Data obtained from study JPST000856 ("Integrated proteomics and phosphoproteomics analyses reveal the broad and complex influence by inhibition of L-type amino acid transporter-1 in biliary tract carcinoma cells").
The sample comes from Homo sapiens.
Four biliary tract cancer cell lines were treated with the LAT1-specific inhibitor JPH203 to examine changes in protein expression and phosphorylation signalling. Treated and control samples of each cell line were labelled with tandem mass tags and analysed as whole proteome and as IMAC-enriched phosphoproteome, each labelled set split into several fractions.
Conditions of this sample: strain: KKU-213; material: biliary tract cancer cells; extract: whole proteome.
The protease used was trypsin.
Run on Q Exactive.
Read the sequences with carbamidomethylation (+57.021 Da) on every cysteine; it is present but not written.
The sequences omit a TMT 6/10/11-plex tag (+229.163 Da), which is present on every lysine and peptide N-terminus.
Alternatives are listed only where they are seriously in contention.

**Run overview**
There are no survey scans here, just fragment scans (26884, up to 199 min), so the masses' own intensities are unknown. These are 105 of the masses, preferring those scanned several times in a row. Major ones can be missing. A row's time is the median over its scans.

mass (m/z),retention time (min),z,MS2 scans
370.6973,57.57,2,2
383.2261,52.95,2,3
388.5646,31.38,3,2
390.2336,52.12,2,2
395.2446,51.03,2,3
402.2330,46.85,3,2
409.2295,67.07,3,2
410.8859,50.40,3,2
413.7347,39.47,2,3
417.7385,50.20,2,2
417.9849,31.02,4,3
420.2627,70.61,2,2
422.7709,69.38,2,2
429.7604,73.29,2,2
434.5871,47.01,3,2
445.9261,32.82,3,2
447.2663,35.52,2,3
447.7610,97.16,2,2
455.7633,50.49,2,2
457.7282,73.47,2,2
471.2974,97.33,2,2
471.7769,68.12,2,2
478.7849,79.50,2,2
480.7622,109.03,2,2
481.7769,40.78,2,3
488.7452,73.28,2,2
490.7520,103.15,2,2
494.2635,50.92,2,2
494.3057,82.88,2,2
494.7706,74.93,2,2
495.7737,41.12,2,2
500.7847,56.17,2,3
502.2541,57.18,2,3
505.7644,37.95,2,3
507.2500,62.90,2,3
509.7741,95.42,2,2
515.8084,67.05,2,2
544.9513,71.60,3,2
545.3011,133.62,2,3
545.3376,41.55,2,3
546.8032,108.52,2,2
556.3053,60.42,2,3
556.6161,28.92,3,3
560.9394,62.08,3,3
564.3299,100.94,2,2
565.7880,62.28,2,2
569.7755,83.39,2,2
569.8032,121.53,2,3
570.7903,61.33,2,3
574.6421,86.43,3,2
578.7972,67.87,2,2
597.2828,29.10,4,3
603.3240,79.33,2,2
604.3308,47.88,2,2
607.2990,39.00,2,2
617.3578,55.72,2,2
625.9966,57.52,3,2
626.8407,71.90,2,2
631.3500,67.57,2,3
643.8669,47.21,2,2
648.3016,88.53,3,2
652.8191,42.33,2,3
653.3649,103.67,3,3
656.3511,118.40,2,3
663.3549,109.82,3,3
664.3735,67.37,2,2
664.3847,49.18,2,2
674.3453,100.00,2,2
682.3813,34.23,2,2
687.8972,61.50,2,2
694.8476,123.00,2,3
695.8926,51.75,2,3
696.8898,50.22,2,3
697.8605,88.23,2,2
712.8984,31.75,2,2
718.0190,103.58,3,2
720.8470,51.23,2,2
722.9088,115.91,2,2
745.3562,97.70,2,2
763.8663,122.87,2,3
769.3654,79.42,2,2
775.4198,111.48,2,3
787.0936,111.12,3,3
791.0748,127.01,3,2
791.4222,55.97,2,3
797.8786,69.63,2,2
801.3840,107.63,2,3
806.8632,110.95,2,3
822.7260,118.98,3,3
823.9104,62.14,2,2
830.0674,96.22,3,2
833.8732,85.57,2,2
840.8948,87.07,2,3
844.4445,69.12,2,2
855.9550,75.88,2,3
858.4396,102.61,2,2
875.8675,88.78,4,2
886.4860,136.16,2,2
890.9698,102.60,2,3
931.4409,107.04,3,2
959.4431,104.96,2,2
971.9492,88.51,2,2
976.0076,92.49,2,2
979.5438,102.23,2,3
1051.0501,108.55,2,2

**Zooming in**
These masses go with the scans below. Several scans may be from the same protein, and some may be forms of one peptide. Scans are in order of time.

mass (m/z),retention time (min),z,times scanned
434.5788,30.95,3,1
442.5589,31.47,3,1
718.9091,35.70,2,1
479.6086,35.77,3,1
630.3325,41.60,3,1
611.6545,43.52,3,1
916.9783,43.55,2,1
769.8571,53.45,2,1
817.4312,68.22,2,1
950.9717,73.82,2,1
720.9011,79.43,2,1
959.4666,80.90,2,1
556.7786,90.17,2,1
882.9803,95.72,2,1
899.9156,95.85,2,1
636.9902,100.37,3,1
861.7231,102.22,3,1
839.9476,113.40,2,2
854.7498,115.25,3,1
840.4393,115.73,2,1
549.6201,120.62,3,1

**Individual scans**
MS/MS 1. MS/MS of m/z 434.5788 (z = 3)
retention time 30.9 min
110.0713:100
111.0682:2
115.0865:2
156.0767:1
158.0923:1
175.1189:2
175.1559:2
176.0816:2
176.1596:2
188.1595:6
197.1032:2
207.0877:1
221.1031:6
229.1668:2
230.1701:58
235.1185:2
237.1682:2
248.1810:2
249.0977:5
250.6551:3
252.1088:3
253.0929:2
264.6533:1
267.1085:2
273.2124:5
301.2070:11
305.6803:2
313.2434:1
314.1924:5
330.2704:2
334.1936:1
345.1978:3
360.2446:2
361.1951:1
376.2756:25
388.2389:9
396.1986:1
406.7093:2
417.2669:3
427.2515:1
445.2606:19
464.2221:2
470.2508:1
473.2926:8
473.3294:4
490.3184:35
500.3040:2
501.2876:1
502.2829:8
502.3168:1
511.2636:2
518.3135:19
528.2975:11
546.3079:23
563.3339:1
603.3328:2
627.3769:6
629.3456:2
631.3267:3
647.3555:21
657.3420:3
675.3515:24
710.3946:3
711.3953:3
First choice: ASGTEHNK, 0.99
Assigned peaks: imm. H 110.0713, whole tag 230.1701, int(EH-H2O) 249.0977, int(HN) 252.1088, int(EH) 267.1085, a1 273.2124, b1 301.2070, y3-NH3^2+ 305.6803, y3^2+ 314.1924, a2 360.2446, y1 376.2756, b2 388.2389, b6^2+ 406.7093, a3 417.2669, b3-H2O 427.2515, b3 445.2606, y2-NH3 473.2926, y2 490.3184, a4 518.3135, b4-H2O 528.2975, b4 546.3079, y3 627.3769, a5 647.3555, b5-H2O 657.3420, b5 675.3515

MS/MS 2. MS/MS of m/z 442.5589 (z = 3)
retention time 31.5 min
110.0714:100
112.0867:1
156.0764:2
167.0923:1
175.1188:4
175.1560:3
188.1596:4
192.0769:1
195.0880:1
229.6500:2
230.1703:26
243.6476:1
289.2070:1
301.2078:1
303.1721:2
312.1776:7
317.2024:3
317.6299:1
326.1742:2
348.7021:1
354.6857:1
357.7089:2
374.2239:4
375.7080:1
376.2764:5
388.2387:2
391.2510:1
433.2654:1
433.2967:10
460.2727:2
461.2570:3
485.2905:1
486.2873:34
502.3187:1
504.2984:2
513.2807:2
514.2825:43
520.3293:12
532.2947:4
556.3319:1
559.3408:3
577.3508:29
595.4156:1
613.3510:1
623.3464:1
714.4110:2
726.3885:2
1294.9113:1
First choice: SGS[Phospho]AHGSGK, 0.99
Assigned peaks: imm. H 110.0714, int(HG-CO) 167.0923, int(HG) 195.0880, whole tag 230.1703, a1 289.2070, b1 317.2024, b5-H3PO4^2+ 326.1742, y5-H2O^2+ 348.7021, b6-H3PO4^2+ 354.6857, y5^2+ 357.7089, b2 374.2239, y1 376.2764, y2 433.2967, y3-H2O 502.3187, b4-H3PO4 514.2825, y3 520.3293, y4-H2O 559.3408, y4 577.3508, y5 714.4110

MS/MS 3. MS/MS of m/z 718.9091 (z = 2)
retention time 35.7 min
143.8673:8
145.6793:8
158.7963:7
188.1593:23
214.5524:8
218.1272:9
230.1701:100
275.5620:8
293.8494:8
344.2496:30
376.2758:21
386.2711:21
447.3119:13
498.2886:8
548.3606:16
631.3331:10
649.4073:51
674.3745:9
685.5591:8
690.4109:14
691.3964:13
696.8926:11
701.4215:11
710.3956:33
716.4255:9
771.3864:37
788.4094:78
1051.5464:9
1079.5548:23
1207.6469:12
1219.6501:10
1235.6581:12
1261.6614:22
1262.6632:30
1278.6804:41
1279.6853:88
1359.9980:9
First choice: REGTDTTAK, 0.99
Assigned peaks: whole tag 230.1701, y1 376.2758, b1 386.2711, y2 447.3119, b2-NH3 498.2886, y3 548.3606, y4 649.4073, precursor-NH3^2+ 710.3956, b5-NH3 771.3864, b5 788.4094, y8 1051.5464

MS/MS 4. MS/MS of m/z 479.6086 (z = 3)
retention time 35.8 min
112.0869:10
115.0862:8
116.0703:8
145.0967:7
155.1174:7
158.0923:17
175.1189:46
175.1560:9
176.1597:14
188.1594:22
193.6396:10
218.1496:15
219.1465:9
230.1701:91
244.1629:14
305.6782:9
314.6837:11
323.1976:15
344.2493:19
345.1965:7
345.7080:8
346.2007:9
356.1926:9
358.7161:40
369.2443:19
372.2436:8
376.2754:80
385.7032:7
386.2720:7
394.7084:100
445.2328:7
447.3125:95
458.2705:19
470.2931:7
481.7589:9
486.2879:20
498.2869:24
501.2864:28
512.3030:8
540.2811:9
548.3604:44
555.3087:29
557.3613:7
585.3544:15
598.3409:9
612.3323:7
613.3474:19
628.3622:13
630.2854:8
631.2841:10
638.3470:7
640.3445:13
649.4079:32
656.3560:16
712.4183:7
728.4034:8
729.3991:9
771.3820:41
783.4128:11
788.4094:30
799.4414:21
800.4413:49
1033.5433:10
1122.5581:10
The same neutral mass as scan 3, at another charge and at about the same time. The peaks in common include scan 3's b1, b5, y1, y2, y3 and y4.
First choice: REGTDTTAK, 0.99
Assigned peaks: imm. R-NH3 112.0869, b1^2+ 193.6396, whole tag 230.1701, y1 376.2754, b5-H2O^2+ 385.7032, b1 386.2720, b5^2+ 394.7084, b6^2+ 445.2328, y2 447.3125, b2-NH3 498.2869, y3 548.3604, b3-NH3 555.3087, y4 649.4079, b4-NH3 656.3560, b5-NH3 771.3820, b5 788.4094, y8-H2O 1033.5433

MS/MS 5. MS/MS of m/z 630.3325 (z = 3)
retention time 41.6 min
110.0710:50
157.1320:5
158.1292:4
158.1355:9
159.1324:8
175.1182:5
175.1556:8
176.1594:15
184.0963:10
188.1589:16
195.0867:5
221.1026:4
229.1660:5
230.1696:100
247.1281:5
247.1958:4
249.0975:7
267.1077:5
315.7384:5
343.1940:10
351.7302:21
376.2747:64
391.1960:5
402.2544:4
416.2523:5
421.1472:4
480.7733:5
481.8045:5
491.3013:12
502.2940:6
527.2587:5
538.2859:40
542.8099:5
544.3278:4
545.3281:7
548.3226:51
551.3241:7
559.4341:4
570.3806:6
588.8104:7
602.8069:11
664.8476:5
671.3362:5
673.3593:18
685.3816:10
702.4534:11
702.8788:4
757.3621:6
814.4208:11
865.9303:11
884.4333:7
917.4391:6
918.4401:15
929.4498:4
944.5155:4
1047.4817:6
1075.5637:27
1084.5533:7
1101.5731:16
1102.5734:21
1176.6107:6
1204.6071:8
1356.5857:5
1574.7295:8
First choice: KDEEDEHGDK, 0.99
Assigned peaks: imm. H 110.0710, int(HG) 195.0867, whole tag 230.1696, int(EH-H2O) 249.0975, int(EH) 267.1077, y4^2+ 343.1940, b2^2+ 351.7302, y1 376.2747, b3^2+ 416.2523, b4^2+ 480.7733, y2 491.3013, b5^2+ 538.2859, y3 548.3226, a1 559.4341, b6^2+ 602.8069, b7^2+ 671.3362, y4 685.3816, b2 702.4534, b9^2+ 757.3621, y5 814.4208, y6 929.4498, b5 1075.5637, a6 1176.6107, b6 1204.6071

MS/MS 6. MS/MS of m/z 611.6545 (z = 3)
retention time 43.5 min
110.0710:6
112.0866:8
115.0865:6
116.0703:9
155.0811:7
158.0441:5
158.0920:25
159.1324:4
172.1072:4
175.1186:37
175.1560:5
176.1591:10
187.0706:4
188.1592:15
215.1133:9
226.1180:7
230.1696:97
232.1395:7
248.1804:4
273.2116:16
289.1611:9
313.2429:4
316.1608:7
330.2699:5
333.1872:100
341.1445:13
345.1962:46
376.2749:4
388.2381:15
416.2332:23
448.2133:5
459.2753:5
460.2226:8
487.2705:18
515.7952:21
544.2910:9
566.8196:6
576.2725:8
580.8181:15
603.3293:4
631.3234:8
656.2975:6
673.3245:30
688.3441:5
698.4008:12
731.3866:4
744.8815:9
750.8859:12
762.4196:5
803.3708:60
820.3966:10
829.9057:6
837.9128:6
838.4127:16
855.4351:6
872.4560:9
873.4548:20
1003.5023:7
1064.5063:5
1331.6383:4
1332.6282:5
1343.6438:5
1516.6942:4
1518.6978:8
First choice: DAAGSGDKPGADTGR, 0.99
Assigned peaks: imm. R-NH3 112.0866, int(PG) 155.0811, y1-NH3 158.0920, y1 175.1186, int(AD) 187.0706, y2-NH3 215.1133, int(PGA) 226.1180, whole tag 230.1696, y2 232.1395, y3-NH3 316.1608, y3 333.1872, int(PGAD) 341.1445, b1 345.1962, a2 388.2381, b2 416.2332, y4 448.2133, a3 459.2753, b3 487.2705, y8^2+ 515.7952, b4 544.2910, y6 576.2725, b8^2+ 580.8181, a5 603.3293, b5 631.3234, y7-NH3 656.2975, y7 673.3245, b6 688.3441, y14^2+ 744.8815, b12^2+ 750.8859, b7 803.3708

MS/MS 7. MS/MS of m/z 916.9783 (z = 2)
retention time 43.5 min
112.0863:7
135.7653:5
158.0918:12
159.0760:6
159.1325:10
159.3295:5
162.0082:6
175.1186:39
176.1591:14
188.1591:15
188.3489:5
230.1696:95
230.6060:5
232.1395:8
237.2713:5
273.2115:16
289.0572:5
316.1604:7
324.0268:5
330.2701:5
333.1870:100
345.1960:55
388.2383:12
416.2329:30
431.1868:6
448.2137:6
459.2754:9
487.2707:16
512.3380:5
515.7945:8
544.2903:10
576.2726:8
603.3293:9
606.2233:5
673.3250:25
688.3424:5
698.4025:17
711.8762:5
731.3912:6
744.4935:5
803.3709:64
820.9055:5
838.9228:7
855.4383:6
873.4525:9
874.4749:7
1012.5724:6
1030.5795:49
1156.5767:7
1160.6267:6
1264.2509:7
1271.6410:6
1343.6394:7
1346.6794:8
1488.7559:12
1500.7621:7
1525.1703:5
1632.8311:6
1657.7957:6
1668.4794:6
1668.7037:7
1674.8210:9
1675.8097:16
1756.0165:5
Same neutral mass as scan 6, in a different charge state and at about the same time. The peaks in common include that scan's b7, y1, y2, y3, y4, y6, y7 and y8^2+.
First choice: DAAGSGDKPGADTGR, 0.99
Assigned peaks: imm. R-NH3 112.0863, y1-NH3 158.0918, int(TG) 159.0760, y1 175.1186, whole tag 230.1696, y2 232.1395, y3-NH3 316.1604, y3 333.1870, b1 345.1960, a2 388.2383, b2 416.2329, y4-NH3 431.1868, y4 448.2137, a3 459.2754, b3 487.2707, int(KPG) 512.3380, y8^2+ 515.7945, b4 544.2903, y6 576.2726, y7 673.3250, b6 688.3424, b7 803.3709, y8-H2O 1012.5724, y8 1030.5795, b8 1160.6267, y11-H2O 1271.6410, y12 1346.6794, y14 1488.7559, b12 1500.7621

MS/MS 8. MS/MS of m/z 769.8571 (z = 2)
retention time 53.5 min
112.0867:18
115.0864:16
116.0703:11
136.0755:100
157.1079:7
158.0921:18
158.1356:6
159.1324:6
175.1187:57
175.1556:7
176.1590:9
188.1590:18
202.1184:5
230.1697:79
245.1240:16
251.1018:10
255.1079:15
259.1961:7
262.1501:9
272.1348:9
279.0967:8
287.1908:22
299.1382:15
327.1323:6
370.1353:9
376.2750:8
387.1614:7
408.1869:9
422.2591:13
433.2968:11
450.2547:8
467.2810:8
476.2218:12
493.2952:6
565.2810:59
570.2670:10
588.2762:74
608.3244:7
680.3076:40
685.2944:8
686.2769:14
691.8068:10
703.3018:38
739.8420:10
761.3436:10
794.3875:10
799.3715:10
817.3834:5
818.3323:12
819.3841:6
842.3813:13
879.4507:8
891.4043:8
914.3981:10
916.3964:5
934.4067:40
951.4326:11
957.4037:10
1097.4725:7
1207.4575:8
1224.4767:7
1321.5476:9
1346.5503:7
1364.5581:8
First choice: GYDDRDYYSR, 0.99
Assigned peaks: imm. R-NH3 112.0867, imm. Y 136.0755, y1-H2O 157.1079, y1-NH3 158.0921, y1 175.1187, whole tag 230.1697, y2-NH3 245.1240, int(YS) 251.1018, a1 259.1961, y2 262.1501, int(DR) 272.1348, int(YD) 279.0967, b1 287.1908, int(YY-CO) 299.1382, int(YY) 327.1323, int(DDR) 387.1614, y3-NH3 408.1869, a2 422.2591, b2 450.2547, b6^2+ 476.2218, b3 565.2810, y4-H2O 570.2670, y4 588.2762, b4 680.3076, y5-H2O 685.2944, y5-NH3 686.2769, y5 703.3018, precursor-NH3^2+ 761.3436, b5-NH3 819.3841, y6-NH3 842.3813, b6-NH3 934.4067, b6 951.4326, y7-NH3 957.4037, b7-NH3 1097.4725

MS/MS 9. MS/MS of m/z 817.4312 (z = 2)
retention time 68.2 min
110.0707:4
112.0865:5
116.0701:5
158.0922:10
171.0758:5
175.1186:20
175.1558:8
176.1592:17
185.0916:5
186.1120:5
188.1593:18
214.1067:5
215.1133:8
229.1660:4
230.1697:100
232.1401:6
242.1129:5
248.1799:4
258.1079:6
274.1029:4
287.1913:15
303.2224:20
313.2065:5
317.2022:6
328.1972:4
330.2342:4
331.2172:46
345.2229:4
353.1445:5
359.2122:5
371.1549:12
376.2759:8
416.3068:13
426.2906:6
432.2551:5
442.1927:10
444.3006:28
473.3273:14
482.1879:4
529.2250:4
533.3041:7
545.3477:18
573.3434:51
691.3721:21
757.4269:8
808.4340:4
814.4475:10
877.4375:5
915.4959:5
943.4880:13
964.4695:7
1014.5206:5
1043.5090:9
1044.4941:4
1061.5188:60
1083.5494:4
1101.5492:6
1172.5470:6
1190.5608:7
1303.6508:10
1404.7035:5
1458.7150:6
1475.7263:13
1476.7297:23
First choice: TLEPSGEASTSLGR, 0.99
Assigned peaks: imm. R-NH3 112.0865, y1-NH3 158.0922, y1 175.1186, int(PS) 185.0916, y2-NH3 215.1133, whole tag 230.1697, y2 232.1401, int(PSG) 242.1129, int(GEA) 258.1079, int(SGE) 274.1029, a1 303.2224, y3-NH3 328.1972, b1 331.2172, y3 345.2229, int(EPSG) 371.1549, a2 416.3068, b2-H2O 426.2906, y4 432.2551, int(PSGEA) 442.1927, b2 444.3006, int(PSGEAS) 529.2250, y5 533.3041, a3 545.3477, b3 573.3434, y7 691.3721, b5 757.4269, b6 814.4475, y9 877.4375, a7 915.4959, b7 943.4880, y10 964.4695, b8 1014.5206, y11-H2O 1043.5090, y11-NH3 1044.4941, y11 1061.5188, b9-H2O 1083.5494, b9 1101.5492, y12-H2O 1172.5470, y12 1190.5608, y13 1303.6508

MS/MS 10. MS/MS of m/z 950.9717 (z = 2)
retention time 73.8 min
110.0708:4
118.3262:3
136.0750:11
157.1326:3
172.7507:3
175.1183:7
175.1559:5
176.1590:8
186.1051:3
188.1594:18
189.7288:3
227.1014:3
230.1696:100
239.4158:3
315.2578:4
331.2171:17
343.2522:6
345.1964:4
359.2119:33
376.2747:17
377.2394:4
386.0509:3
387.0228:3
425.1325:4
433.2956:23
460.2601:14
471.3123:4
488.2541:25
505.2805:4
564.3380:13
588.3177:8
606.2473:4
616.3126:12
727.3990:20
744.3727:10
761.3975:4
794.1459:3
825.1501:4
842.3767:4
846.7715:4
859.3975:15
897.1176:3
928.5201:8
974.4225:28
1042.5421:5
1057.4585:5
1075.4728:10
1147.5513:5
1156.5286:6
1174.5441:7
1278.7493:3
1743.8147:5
First choice: EEQQDDTVYMGK, 0.99
Assigned peaks: imm. Y 136.0750, whole tag 230.1696, a1 331.2171, b1 359.2119, y1 376.2747, y2 433.2956, a2 460.2601, b2 488.2541, y3 564.3380, a3 588.3177, b3 616.3126, y4 727.3990, b4 744.3727, b5-NH3 842.3767, b5 859.3975, b6 974.4225, y7 1042.5421, b7-H2O 1057.4585, b7 1075.4728, b8-H2O 1156.5286, b8 1174.5441

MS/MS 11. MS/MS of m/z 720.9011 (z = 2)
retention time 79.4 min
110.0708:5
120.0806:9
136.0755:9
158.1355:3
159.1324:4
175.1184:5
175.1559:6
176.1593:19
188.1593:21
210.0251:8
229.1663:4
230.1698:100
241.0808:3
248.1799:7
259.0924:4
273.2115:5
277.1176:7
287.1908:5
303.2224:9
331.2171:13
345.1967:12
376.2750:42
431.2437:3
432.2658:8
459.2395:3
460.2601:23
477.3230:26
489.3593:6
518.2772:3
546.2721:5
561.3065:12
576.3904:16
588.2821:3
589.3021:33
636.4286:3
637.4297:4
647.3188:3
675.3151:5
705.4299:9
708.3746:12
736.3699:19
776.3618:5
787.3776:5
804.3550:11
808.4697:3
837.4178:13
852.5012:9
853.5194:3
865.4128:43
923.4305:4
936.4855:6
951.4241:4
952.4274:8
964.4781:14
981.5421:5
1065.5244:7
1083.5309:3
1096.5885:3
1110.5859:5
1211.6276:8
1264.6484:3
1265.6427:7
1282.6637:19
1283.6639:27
First choice: TEEFEVTK, 0.99
Assigned peaks: imm. F 120.0806, whole tag 230.1698, int(EE-H2O) 241.0808, int(EE) 259.0924, int(EF) 277.1176, a1 303.2224, b1 331.2171, y1 376.2750, a2 432.2658, b2 460.2601, y2 477.3230, a3 561.3065, y3 576.3904, b3 589.3021, y4 705.4299, a4 708.3746, b4 736.3699, a5 837.4178, y5 852.5012, b5 865.4128, a6 936.4855, b6 964.4781, y6 981.5421, b7 1065.5244, y7 1110.5859

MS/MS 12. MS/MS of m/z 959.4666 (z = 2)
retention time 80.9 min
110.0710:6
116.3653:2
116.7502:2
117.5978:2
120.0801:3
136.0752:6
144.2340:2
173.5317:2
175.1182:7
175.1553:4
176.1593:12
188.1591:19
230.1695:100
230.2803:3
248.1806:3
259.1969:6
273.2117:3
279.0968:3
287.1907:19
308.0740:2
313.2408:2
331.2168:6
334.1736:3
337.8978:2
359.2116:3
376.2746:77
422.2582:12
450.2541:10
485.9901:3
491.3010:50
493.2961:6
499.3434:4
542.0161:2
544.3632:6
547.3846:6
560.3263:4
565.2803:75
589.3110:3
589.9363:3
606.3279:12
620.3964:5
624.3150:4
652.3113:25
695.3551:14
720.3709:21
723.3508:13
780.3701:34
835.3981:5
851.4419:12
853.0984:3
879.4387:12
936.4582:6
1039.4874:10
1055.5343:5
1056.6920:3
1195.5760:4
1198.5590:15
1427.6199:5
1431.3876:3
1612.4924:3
First choice: GYDSAGVGFDGGN[Deamidated]DK, 0.99
Assigned peaks: imm. F 120.0801, imm. Y 136.0752, whole tag 230.1695, a1 259.1969, int(YD) 279.0968, b1 287.1907, y1 376.2746, a2 422.2582, b2 450.2541, y2 491.3010, b3 565.2803, y3 606.3279, a4 624.3150, b4 652.3113, a5 695.3551, y5 720.3709, b5 723.3508, b6 780.3701, y6 835.3981, a7 851.4419, b7 879.4387, b8 936.4582, y8 1039.4874, y10 1195.5760, b10 1198.5590, b13 1427.6199

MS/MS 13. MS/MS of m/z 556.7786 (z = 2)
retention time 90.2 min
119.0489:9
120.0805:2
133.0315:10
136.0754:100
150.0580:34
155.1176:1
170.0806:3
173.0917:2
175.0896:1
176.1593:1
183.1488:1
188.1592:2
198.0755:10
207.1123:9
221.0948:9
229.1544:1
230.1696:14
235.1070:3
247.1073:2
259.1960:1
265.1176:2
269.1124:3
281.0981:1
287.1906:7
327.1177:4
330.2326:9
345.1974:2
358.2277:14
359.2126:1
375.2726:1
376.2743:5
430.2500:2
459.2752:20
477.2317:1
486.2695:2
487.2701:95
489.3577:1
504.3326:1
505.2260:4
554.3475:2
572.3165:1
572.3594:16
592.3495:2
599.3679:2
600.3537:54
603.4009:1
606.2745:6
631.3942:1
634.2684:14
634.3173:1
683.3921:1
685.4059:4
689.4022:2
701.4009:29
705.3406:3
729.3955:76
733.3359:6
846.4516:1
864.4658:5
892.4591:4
First choice: GAEIEYAM, 0.99
Assigned peaks: imm. Y 136.0754, y1 150.0580, int(YA-CO) 207.1123, y2 221.0948, whole tag 230.1696, int(YA) 235.1070, a1 259.1960, b1 287.1906, a2 330.2326, b2 358.2277, a3 459.2752, int(IEYA) 477.2317, b3 487.2701, a4 572.3594, b4 600.3537, a5 701.4009, b5 729.3955, a6 864.4658, b6 892.4591

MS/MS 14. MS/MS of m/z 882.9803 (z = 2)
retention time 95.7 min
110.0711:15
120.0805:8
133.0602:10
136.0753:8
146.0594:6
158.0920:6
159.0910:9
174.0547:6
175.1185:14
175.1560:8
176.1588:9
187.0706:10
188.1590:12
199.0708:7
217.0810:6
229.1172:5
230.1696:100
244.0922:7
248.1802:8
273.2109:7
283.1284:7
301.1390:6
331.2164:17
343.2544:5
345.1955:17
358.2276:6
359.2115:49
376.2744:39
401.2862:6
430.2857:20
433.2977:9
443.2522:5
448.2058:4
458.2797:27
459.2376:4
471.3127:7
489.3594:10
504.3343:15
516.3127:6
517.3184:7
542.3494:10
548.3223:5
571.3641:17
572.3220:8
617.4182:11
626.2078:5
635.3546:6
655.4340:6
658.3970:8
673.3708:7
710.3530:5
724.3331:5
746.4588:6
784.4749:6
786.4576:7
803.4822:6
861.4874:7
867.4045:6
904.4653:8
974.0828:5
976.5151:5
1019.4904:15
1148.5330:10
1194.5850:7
First choice: EVLSMDDEIQK, 0.99
Assigned peaks: whole tag 230.1696, a1 331.2164, b1 359.2115, y1 376.2744, a2 430.2857, b2 458.2797, y2 504.3343, b3 571.3641, y3 617.4182, b4 658.3970, y4 746.4588, y5 861.4874, b6 904.4653, y6 976.5151, b7 1019.4904, b8 1148.5330, y8 1194.5850

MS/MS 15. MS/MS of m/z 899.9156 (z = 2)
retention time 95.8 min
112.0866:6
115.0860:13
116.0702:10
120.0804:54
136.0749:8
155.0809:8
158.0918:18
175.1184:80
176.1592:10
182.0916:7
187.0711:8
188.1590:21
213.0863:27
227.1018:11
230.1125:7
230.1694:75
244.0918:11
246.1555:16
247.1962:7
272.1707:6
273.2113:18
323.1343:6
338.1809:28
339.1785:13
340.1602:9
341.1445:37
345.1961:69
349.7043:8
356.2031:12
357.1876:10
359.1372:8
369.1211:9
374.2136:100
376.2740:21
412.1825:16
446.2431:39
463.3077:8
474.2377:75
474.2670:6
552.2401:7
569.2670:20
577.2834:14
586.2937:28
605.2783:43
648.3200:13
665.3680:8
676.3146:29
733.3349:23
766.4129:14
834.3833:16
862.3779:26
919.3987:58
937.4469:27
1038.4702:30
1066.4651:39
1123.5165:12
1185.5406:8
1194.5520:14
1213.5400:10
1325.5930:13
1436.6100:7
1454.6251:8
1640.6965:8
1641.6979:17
First choice: DEMAGEGFFPDQAR, 0.99
Assigned peaks: imm. R-NH3 112.0866, imm. F 120.0804, y1-NH3 158.0918, y1 175.1184, int(GE) 187.0711, int(PD) 213.0863, whole tag 230.1694, int(DQ) 244.0918, y2 246.1555, int(PDQ) 341.1445, b1 345.1961, y3-H2O 356.2031, y3-NH3 357.1876, y3 374.2136, int(PDQA) 412.1825, a2 446.2431, b2 474.2377, y5-NH3 569.2670, a3 577.2834, y5 586.2937, b3 605.2783, a4 648.3200, b4 676.3146, b5 733.3349, a6 834.3833, b6 862.3779, b7 919.3987, y8 937.4469, a8 1038.4702, b8 1066.4651, y10 1123.5165, a9 1185.5406, y11 1194.5520, b9 1213.5400, y12 1325.5930, y13-H2O 1436.6100, y13 1454.6251

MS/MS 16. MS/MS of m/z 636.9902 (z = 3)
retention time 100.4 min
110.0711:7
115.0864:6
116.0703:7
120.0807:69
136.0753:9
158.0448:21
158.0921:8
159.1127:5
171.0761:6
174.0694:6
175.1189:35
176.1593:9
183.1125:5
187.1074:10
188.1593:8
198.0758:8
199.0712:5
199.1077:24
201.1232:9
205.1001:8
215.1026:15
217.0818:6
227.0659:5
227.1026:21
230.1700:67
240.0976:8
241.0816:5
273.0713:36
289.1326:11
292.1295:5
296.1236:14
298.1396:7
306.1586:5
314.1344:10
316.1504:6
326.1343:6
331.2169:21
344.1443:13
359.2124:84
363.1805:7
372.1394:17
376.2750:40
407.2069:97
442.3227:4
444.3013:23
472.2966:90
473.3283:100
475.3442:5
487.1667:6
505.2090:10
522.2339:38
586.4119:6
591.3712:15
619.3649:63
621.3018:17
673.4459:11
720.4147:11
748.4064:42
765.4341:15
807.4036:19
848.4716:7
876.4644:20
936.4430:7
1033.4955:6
First choice: EIFEQPESVVN[Deamidated]TMR, 0.99
Assigned peaks: imm. F 120.0807, y1-NH3 158.0921, int(SV-CO) 159.1127, y1 175.1189, int(SV) 187.1074, int(ES-H2O) 199.0712, int(PE-CO) 199.1077, int(VN[Deamidated]) 215.1026, int(ES) 217.0818, int(PE) 227.1026, whole tag 230.1700, y2-NH3 289.1326, int(PES-H2O) 296.1236, int(ESV-H2O) 298.1396, y2 306.1586, int(PES) 314.1344, int(ESV) 316.1504, a1 331.2169, b1 359.2124, y3 407.2069, a2 444.3013, b2 472.2966, y4-NH3 505.2090, y4 522.2339, a3 591.3712, b3 619.3649, y5 621.3018, a4 720.4147, b4 748.4064, y7 807.4036, a5 848.4716, b5 876.4644, y8 936.4430, y9 1033.4955

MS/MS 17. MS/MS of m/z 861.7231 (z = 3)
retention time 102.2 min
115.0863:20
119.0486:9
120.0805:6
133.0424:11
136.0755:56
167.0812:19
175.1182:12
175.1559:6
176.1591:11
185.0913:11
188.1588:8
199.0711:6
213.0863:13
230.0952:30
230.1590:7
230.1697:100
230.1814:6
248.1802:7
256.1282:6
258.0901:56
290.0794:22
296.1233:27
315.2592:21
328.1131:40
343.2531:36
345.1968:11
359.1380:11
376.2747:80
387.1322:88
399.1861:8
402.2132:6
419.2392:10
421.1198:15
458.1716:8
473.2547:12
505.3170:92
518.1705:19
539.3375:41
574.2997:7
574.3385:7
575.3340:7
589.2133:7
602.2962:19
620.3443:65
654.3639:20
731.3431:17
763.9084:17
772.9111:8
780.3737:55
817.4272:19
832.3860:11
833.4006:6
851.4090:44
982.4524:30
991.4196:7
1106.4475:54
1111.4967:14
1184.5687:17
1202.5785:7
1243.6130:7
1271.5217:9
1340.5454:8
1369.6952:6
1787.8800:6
First choice: DQEEEMDYAPDDVYDYK, 0.99
Assigned peaks: imm. Y 136.0755, whole tag 230.1697, int(PDD) 328.1131, b1 345.1968, y1 376.2747, b2 473.2547, y2 539.3375, a3 574.2997, b3 602.2962, y3 654.3639, b4 731.3431, y4 817.4272, b6 991.4196, b7 1106.4475, b9 1340.5454

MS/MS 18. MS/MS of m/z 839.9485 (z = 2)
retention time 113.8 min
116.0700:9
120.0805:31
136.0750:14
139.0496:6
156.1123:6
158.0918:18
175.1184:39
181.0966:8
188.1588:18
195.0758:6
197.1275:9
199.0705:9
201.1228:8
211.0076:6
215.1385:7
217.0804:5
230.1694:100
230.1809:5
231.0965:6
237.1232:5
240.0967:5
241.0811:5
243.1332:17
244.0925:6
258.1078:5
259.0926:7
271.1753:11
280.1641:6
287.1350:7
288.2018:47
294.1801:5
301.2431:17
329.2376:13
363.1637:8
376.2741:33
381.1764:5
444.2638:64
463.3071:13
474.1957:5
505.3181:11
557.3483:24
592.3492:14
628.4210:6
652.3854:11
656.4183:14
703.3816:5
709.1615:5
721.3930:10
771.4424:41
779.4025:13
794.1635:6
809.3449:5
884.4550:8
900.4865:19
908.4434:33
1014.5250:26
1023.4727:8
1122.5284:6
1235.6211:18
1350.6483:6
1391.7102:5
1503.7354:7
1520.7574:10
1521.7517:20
First choice: VDLVDENFTELR, 0.99
Assigned peaks: imm. F 120.0805, y1-NH3 158.0918, y1 175.1184, int(EL-CO) 215.1385, whole tag 230.1694, int(TE) 231.0965, int(EL) 243.1332, int(EN) 244.0925, y2-NH3 271.1753, y2 288.2018, a1 301.2431, b1 329.2376, int(NFT) 363.1637, b2 444.2638, b3 557.3483, a4 628.4210, b4 656.4183, b5 771.4424, y6 779.4025, b6 900.4865, y7 908.4434, b7 1014.5250, y8 1023.4727, y10 1235.6211, y11 1350.6483

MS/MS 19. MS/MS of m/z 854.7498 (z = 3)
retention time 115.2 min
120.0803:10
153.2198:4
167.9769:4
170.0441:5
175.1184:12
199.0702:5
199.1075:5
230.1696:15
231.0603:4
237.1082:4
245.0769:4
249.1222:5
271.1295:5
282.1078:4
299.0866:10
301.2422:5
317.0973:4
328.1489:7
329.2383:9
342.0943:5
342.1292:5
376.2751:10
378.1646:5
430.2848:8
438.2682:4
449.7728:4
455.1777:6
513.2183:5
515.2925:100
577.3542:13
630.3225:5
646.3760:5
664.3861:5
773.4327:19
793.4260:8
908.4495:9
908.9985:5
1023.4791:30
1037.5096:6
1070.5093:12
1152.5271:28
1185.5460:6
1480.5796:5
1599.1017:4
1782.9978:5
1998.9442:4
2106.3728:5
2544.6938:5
First choice: VTFSEDDEIINPEDVDPSVGR, 0.99
Assigned peaks: imm. F 120.0803, y1 175.1184, whole tag 230.1696, int(DD) 231.0603, int(ED) 245.0769, int(TF) 249.1222, a1 301.2422, b1 329.2383, int(PED) 342.1292, b2 430.2848, int(IINP) 438.2682, y5 515.2925, b3 577.3542, y6 630.3225, b4-H2O 646.3760, b4 664.3861, b5 793.4260, b6 908.4495, b7 1023.4791, y10 1070.5093, b8 1152.5271

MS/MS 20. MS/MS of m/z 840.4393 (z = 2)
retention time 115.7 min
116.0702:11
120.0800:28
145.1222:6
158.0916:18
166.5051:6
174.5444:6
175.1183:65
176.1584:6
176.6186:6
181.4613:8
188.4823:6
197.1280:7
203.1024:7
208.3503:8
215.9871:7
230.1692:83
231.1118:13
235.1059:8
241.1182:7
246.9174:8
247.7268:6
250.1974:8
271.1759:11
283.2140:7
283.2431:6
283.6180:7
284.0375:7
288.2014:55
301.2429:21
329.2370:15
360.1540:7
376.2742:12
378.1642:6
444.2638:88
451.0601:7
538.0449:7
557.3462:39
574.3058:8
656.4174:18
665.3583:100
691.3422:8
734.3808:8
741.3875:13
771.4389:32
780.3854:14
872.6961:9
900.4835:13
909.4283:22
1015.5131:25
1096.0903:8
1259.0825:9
Compared with scan 18, this peptide measures about 0.98 Da heavier. The peaks in common include scan 18's b1, b2, b3, b4, b5, b6, y1 and y2. Moved by the same mass: scan 18's b7 to 1015.5131, y6 to 780.3854, y7 to 909.4283.
First choice: VDLVDEN[Deamidated]FTELR, 0.99
Assigned peaks: imm. F 120.0800, y1-NH3 158.0916, y1 175.1183, whole tag 230.1692, y2-NH3 271.1759, y2 288.2014, a1 301.2429, b1 329.2370, int(FTE-H2O) 360.1540, int(FTE) 378.1642, b2 444.2638, b3 557.3462, b4 656.4174, y5 665.3583, b5 771.4389, y6 780.3854, b6 900.4835, y7 909.4283, b7 1015.5131

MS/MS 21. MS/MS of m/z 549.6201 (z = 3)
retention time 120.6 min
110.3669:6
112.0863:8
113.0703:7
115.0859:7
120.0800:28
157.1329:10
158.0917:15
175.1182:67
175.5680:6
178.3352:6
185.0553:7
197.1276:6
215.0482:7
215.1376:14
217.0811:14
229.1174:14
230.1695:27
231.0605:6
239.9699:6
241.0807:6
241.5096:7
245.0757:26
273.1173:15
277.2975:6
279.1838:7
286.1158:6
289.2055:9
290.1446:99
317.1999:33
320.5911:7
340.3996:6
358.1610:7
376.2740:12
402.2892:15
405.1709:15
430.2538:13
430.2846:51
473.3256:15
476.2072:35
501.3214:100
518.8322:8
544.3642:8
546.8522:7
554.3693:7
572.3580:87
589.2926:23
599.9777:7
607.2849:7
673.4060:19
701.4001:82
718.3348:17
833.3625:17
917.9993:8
First choice: SIAAELDELADDR, 0.99
Assigned peaks: imm. R-NH3 112.0863, y1-NH3 158.0917, y1 175.1182, int(DE-CO) 217.0811, int(LD) 229.1174, whole tag 230.1695, int(DD) 231.0605, int(DE) 245.0757, y2-NH3 273.1173, a1 289.2055, y2 290.1446, b1 317.1999, int(ELD) 358.1610, a2 402.2892, y3 405.1709, b2 430.2846, a3 473.3256, y4 476.2072, b3 501.3214, a4 544.3642, b4 572.3580, y5 589.2926, a5 673.4060, b5 701.4001, y6 718.3348, y7 833.3625

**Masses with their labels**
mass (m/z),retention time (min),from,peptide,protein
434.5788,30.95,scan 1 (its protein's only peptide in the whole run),ASGTEHNK,REXO4 (rests on one peptide)
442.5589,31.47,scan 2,SGS[Phospho]AHGSGK,TRA2B
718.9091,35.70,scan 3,REGTDTTAK,DCTN1
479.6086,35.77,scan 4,REGTDTTAK,DCTN1
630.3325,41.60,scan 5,KDEEDEHGDK,DDX23
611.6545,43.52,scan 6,DAAGSGDKPGADTGR,MRPL53
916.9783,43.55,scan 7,DAAGSGDKPGADTGR,MRPL53
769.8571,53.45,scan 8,GYDDRDYYSR,TRA2B
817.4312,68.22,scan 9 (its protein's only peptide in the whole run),TLEPSGEASTSLGR,HPS6 (rests on one peptide)
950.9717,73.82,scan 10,EEQQDDTVYMGK,DCTN1
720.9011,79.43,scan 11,TEEFEVTK,MYDGF
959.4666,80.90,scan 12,GYDSAGVGFDGGN[Deamidated]DK,GFPT1
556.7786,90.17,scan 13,GAEIEYAM,MYDGF
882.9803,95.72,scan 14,EVLSMDDEIQK,GFPT1
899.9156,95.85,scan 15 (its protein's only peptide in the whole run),DEMAGEGFFPDQAR,TOR4A (rests on one peptide)
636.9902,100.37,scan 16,EIFEQPESVVN[Deamidated]TMR,GFPT1
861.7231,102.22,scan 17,DQEEEMDYAPDDVYDYK,PAF1
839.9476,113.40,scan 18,VDLVDENFTELR,UBE2K
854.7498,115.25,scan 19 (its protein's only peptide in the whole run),VTFSEDDEIINPEDVDPSVGR,PPP1R8 (rests on one peptide)
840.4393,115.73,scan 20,VDLVDEN[Deamidated]FTELR,UBE2K
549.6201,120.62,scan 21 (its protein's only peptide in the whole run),SIAAELDELADDR,STX16 (rests on one peptide)

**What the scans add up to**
- Scans 2 and 8: 2 peptides of Transformer-2 protein homolog beta (TRA2B, P62995). These scans cover residues 20-28 and 229-238 of its 288 residues.
- Scans 3, 4 and 10: 2 peptides of Dynactin subunit 1 (DCTN1, Q14203). These scans cover residues 119-127 and 1236-1247 of its 1278 residues.
- Scans 11 and 13: 2 peptides of Myeloid-derived growth factor (MYDGF, Q969H8). These scans cover residues 114-121 and 138-145 of its 173 residues.
- Scans 12, 14 and 16: 3 peptides of Glutamine--fructose-6-phosphate aminotransferase [isomerizing] 1 (GFPT1, Q06210). These scans cover residues 34-48, 346-359 and 537-547 of its 699 residues.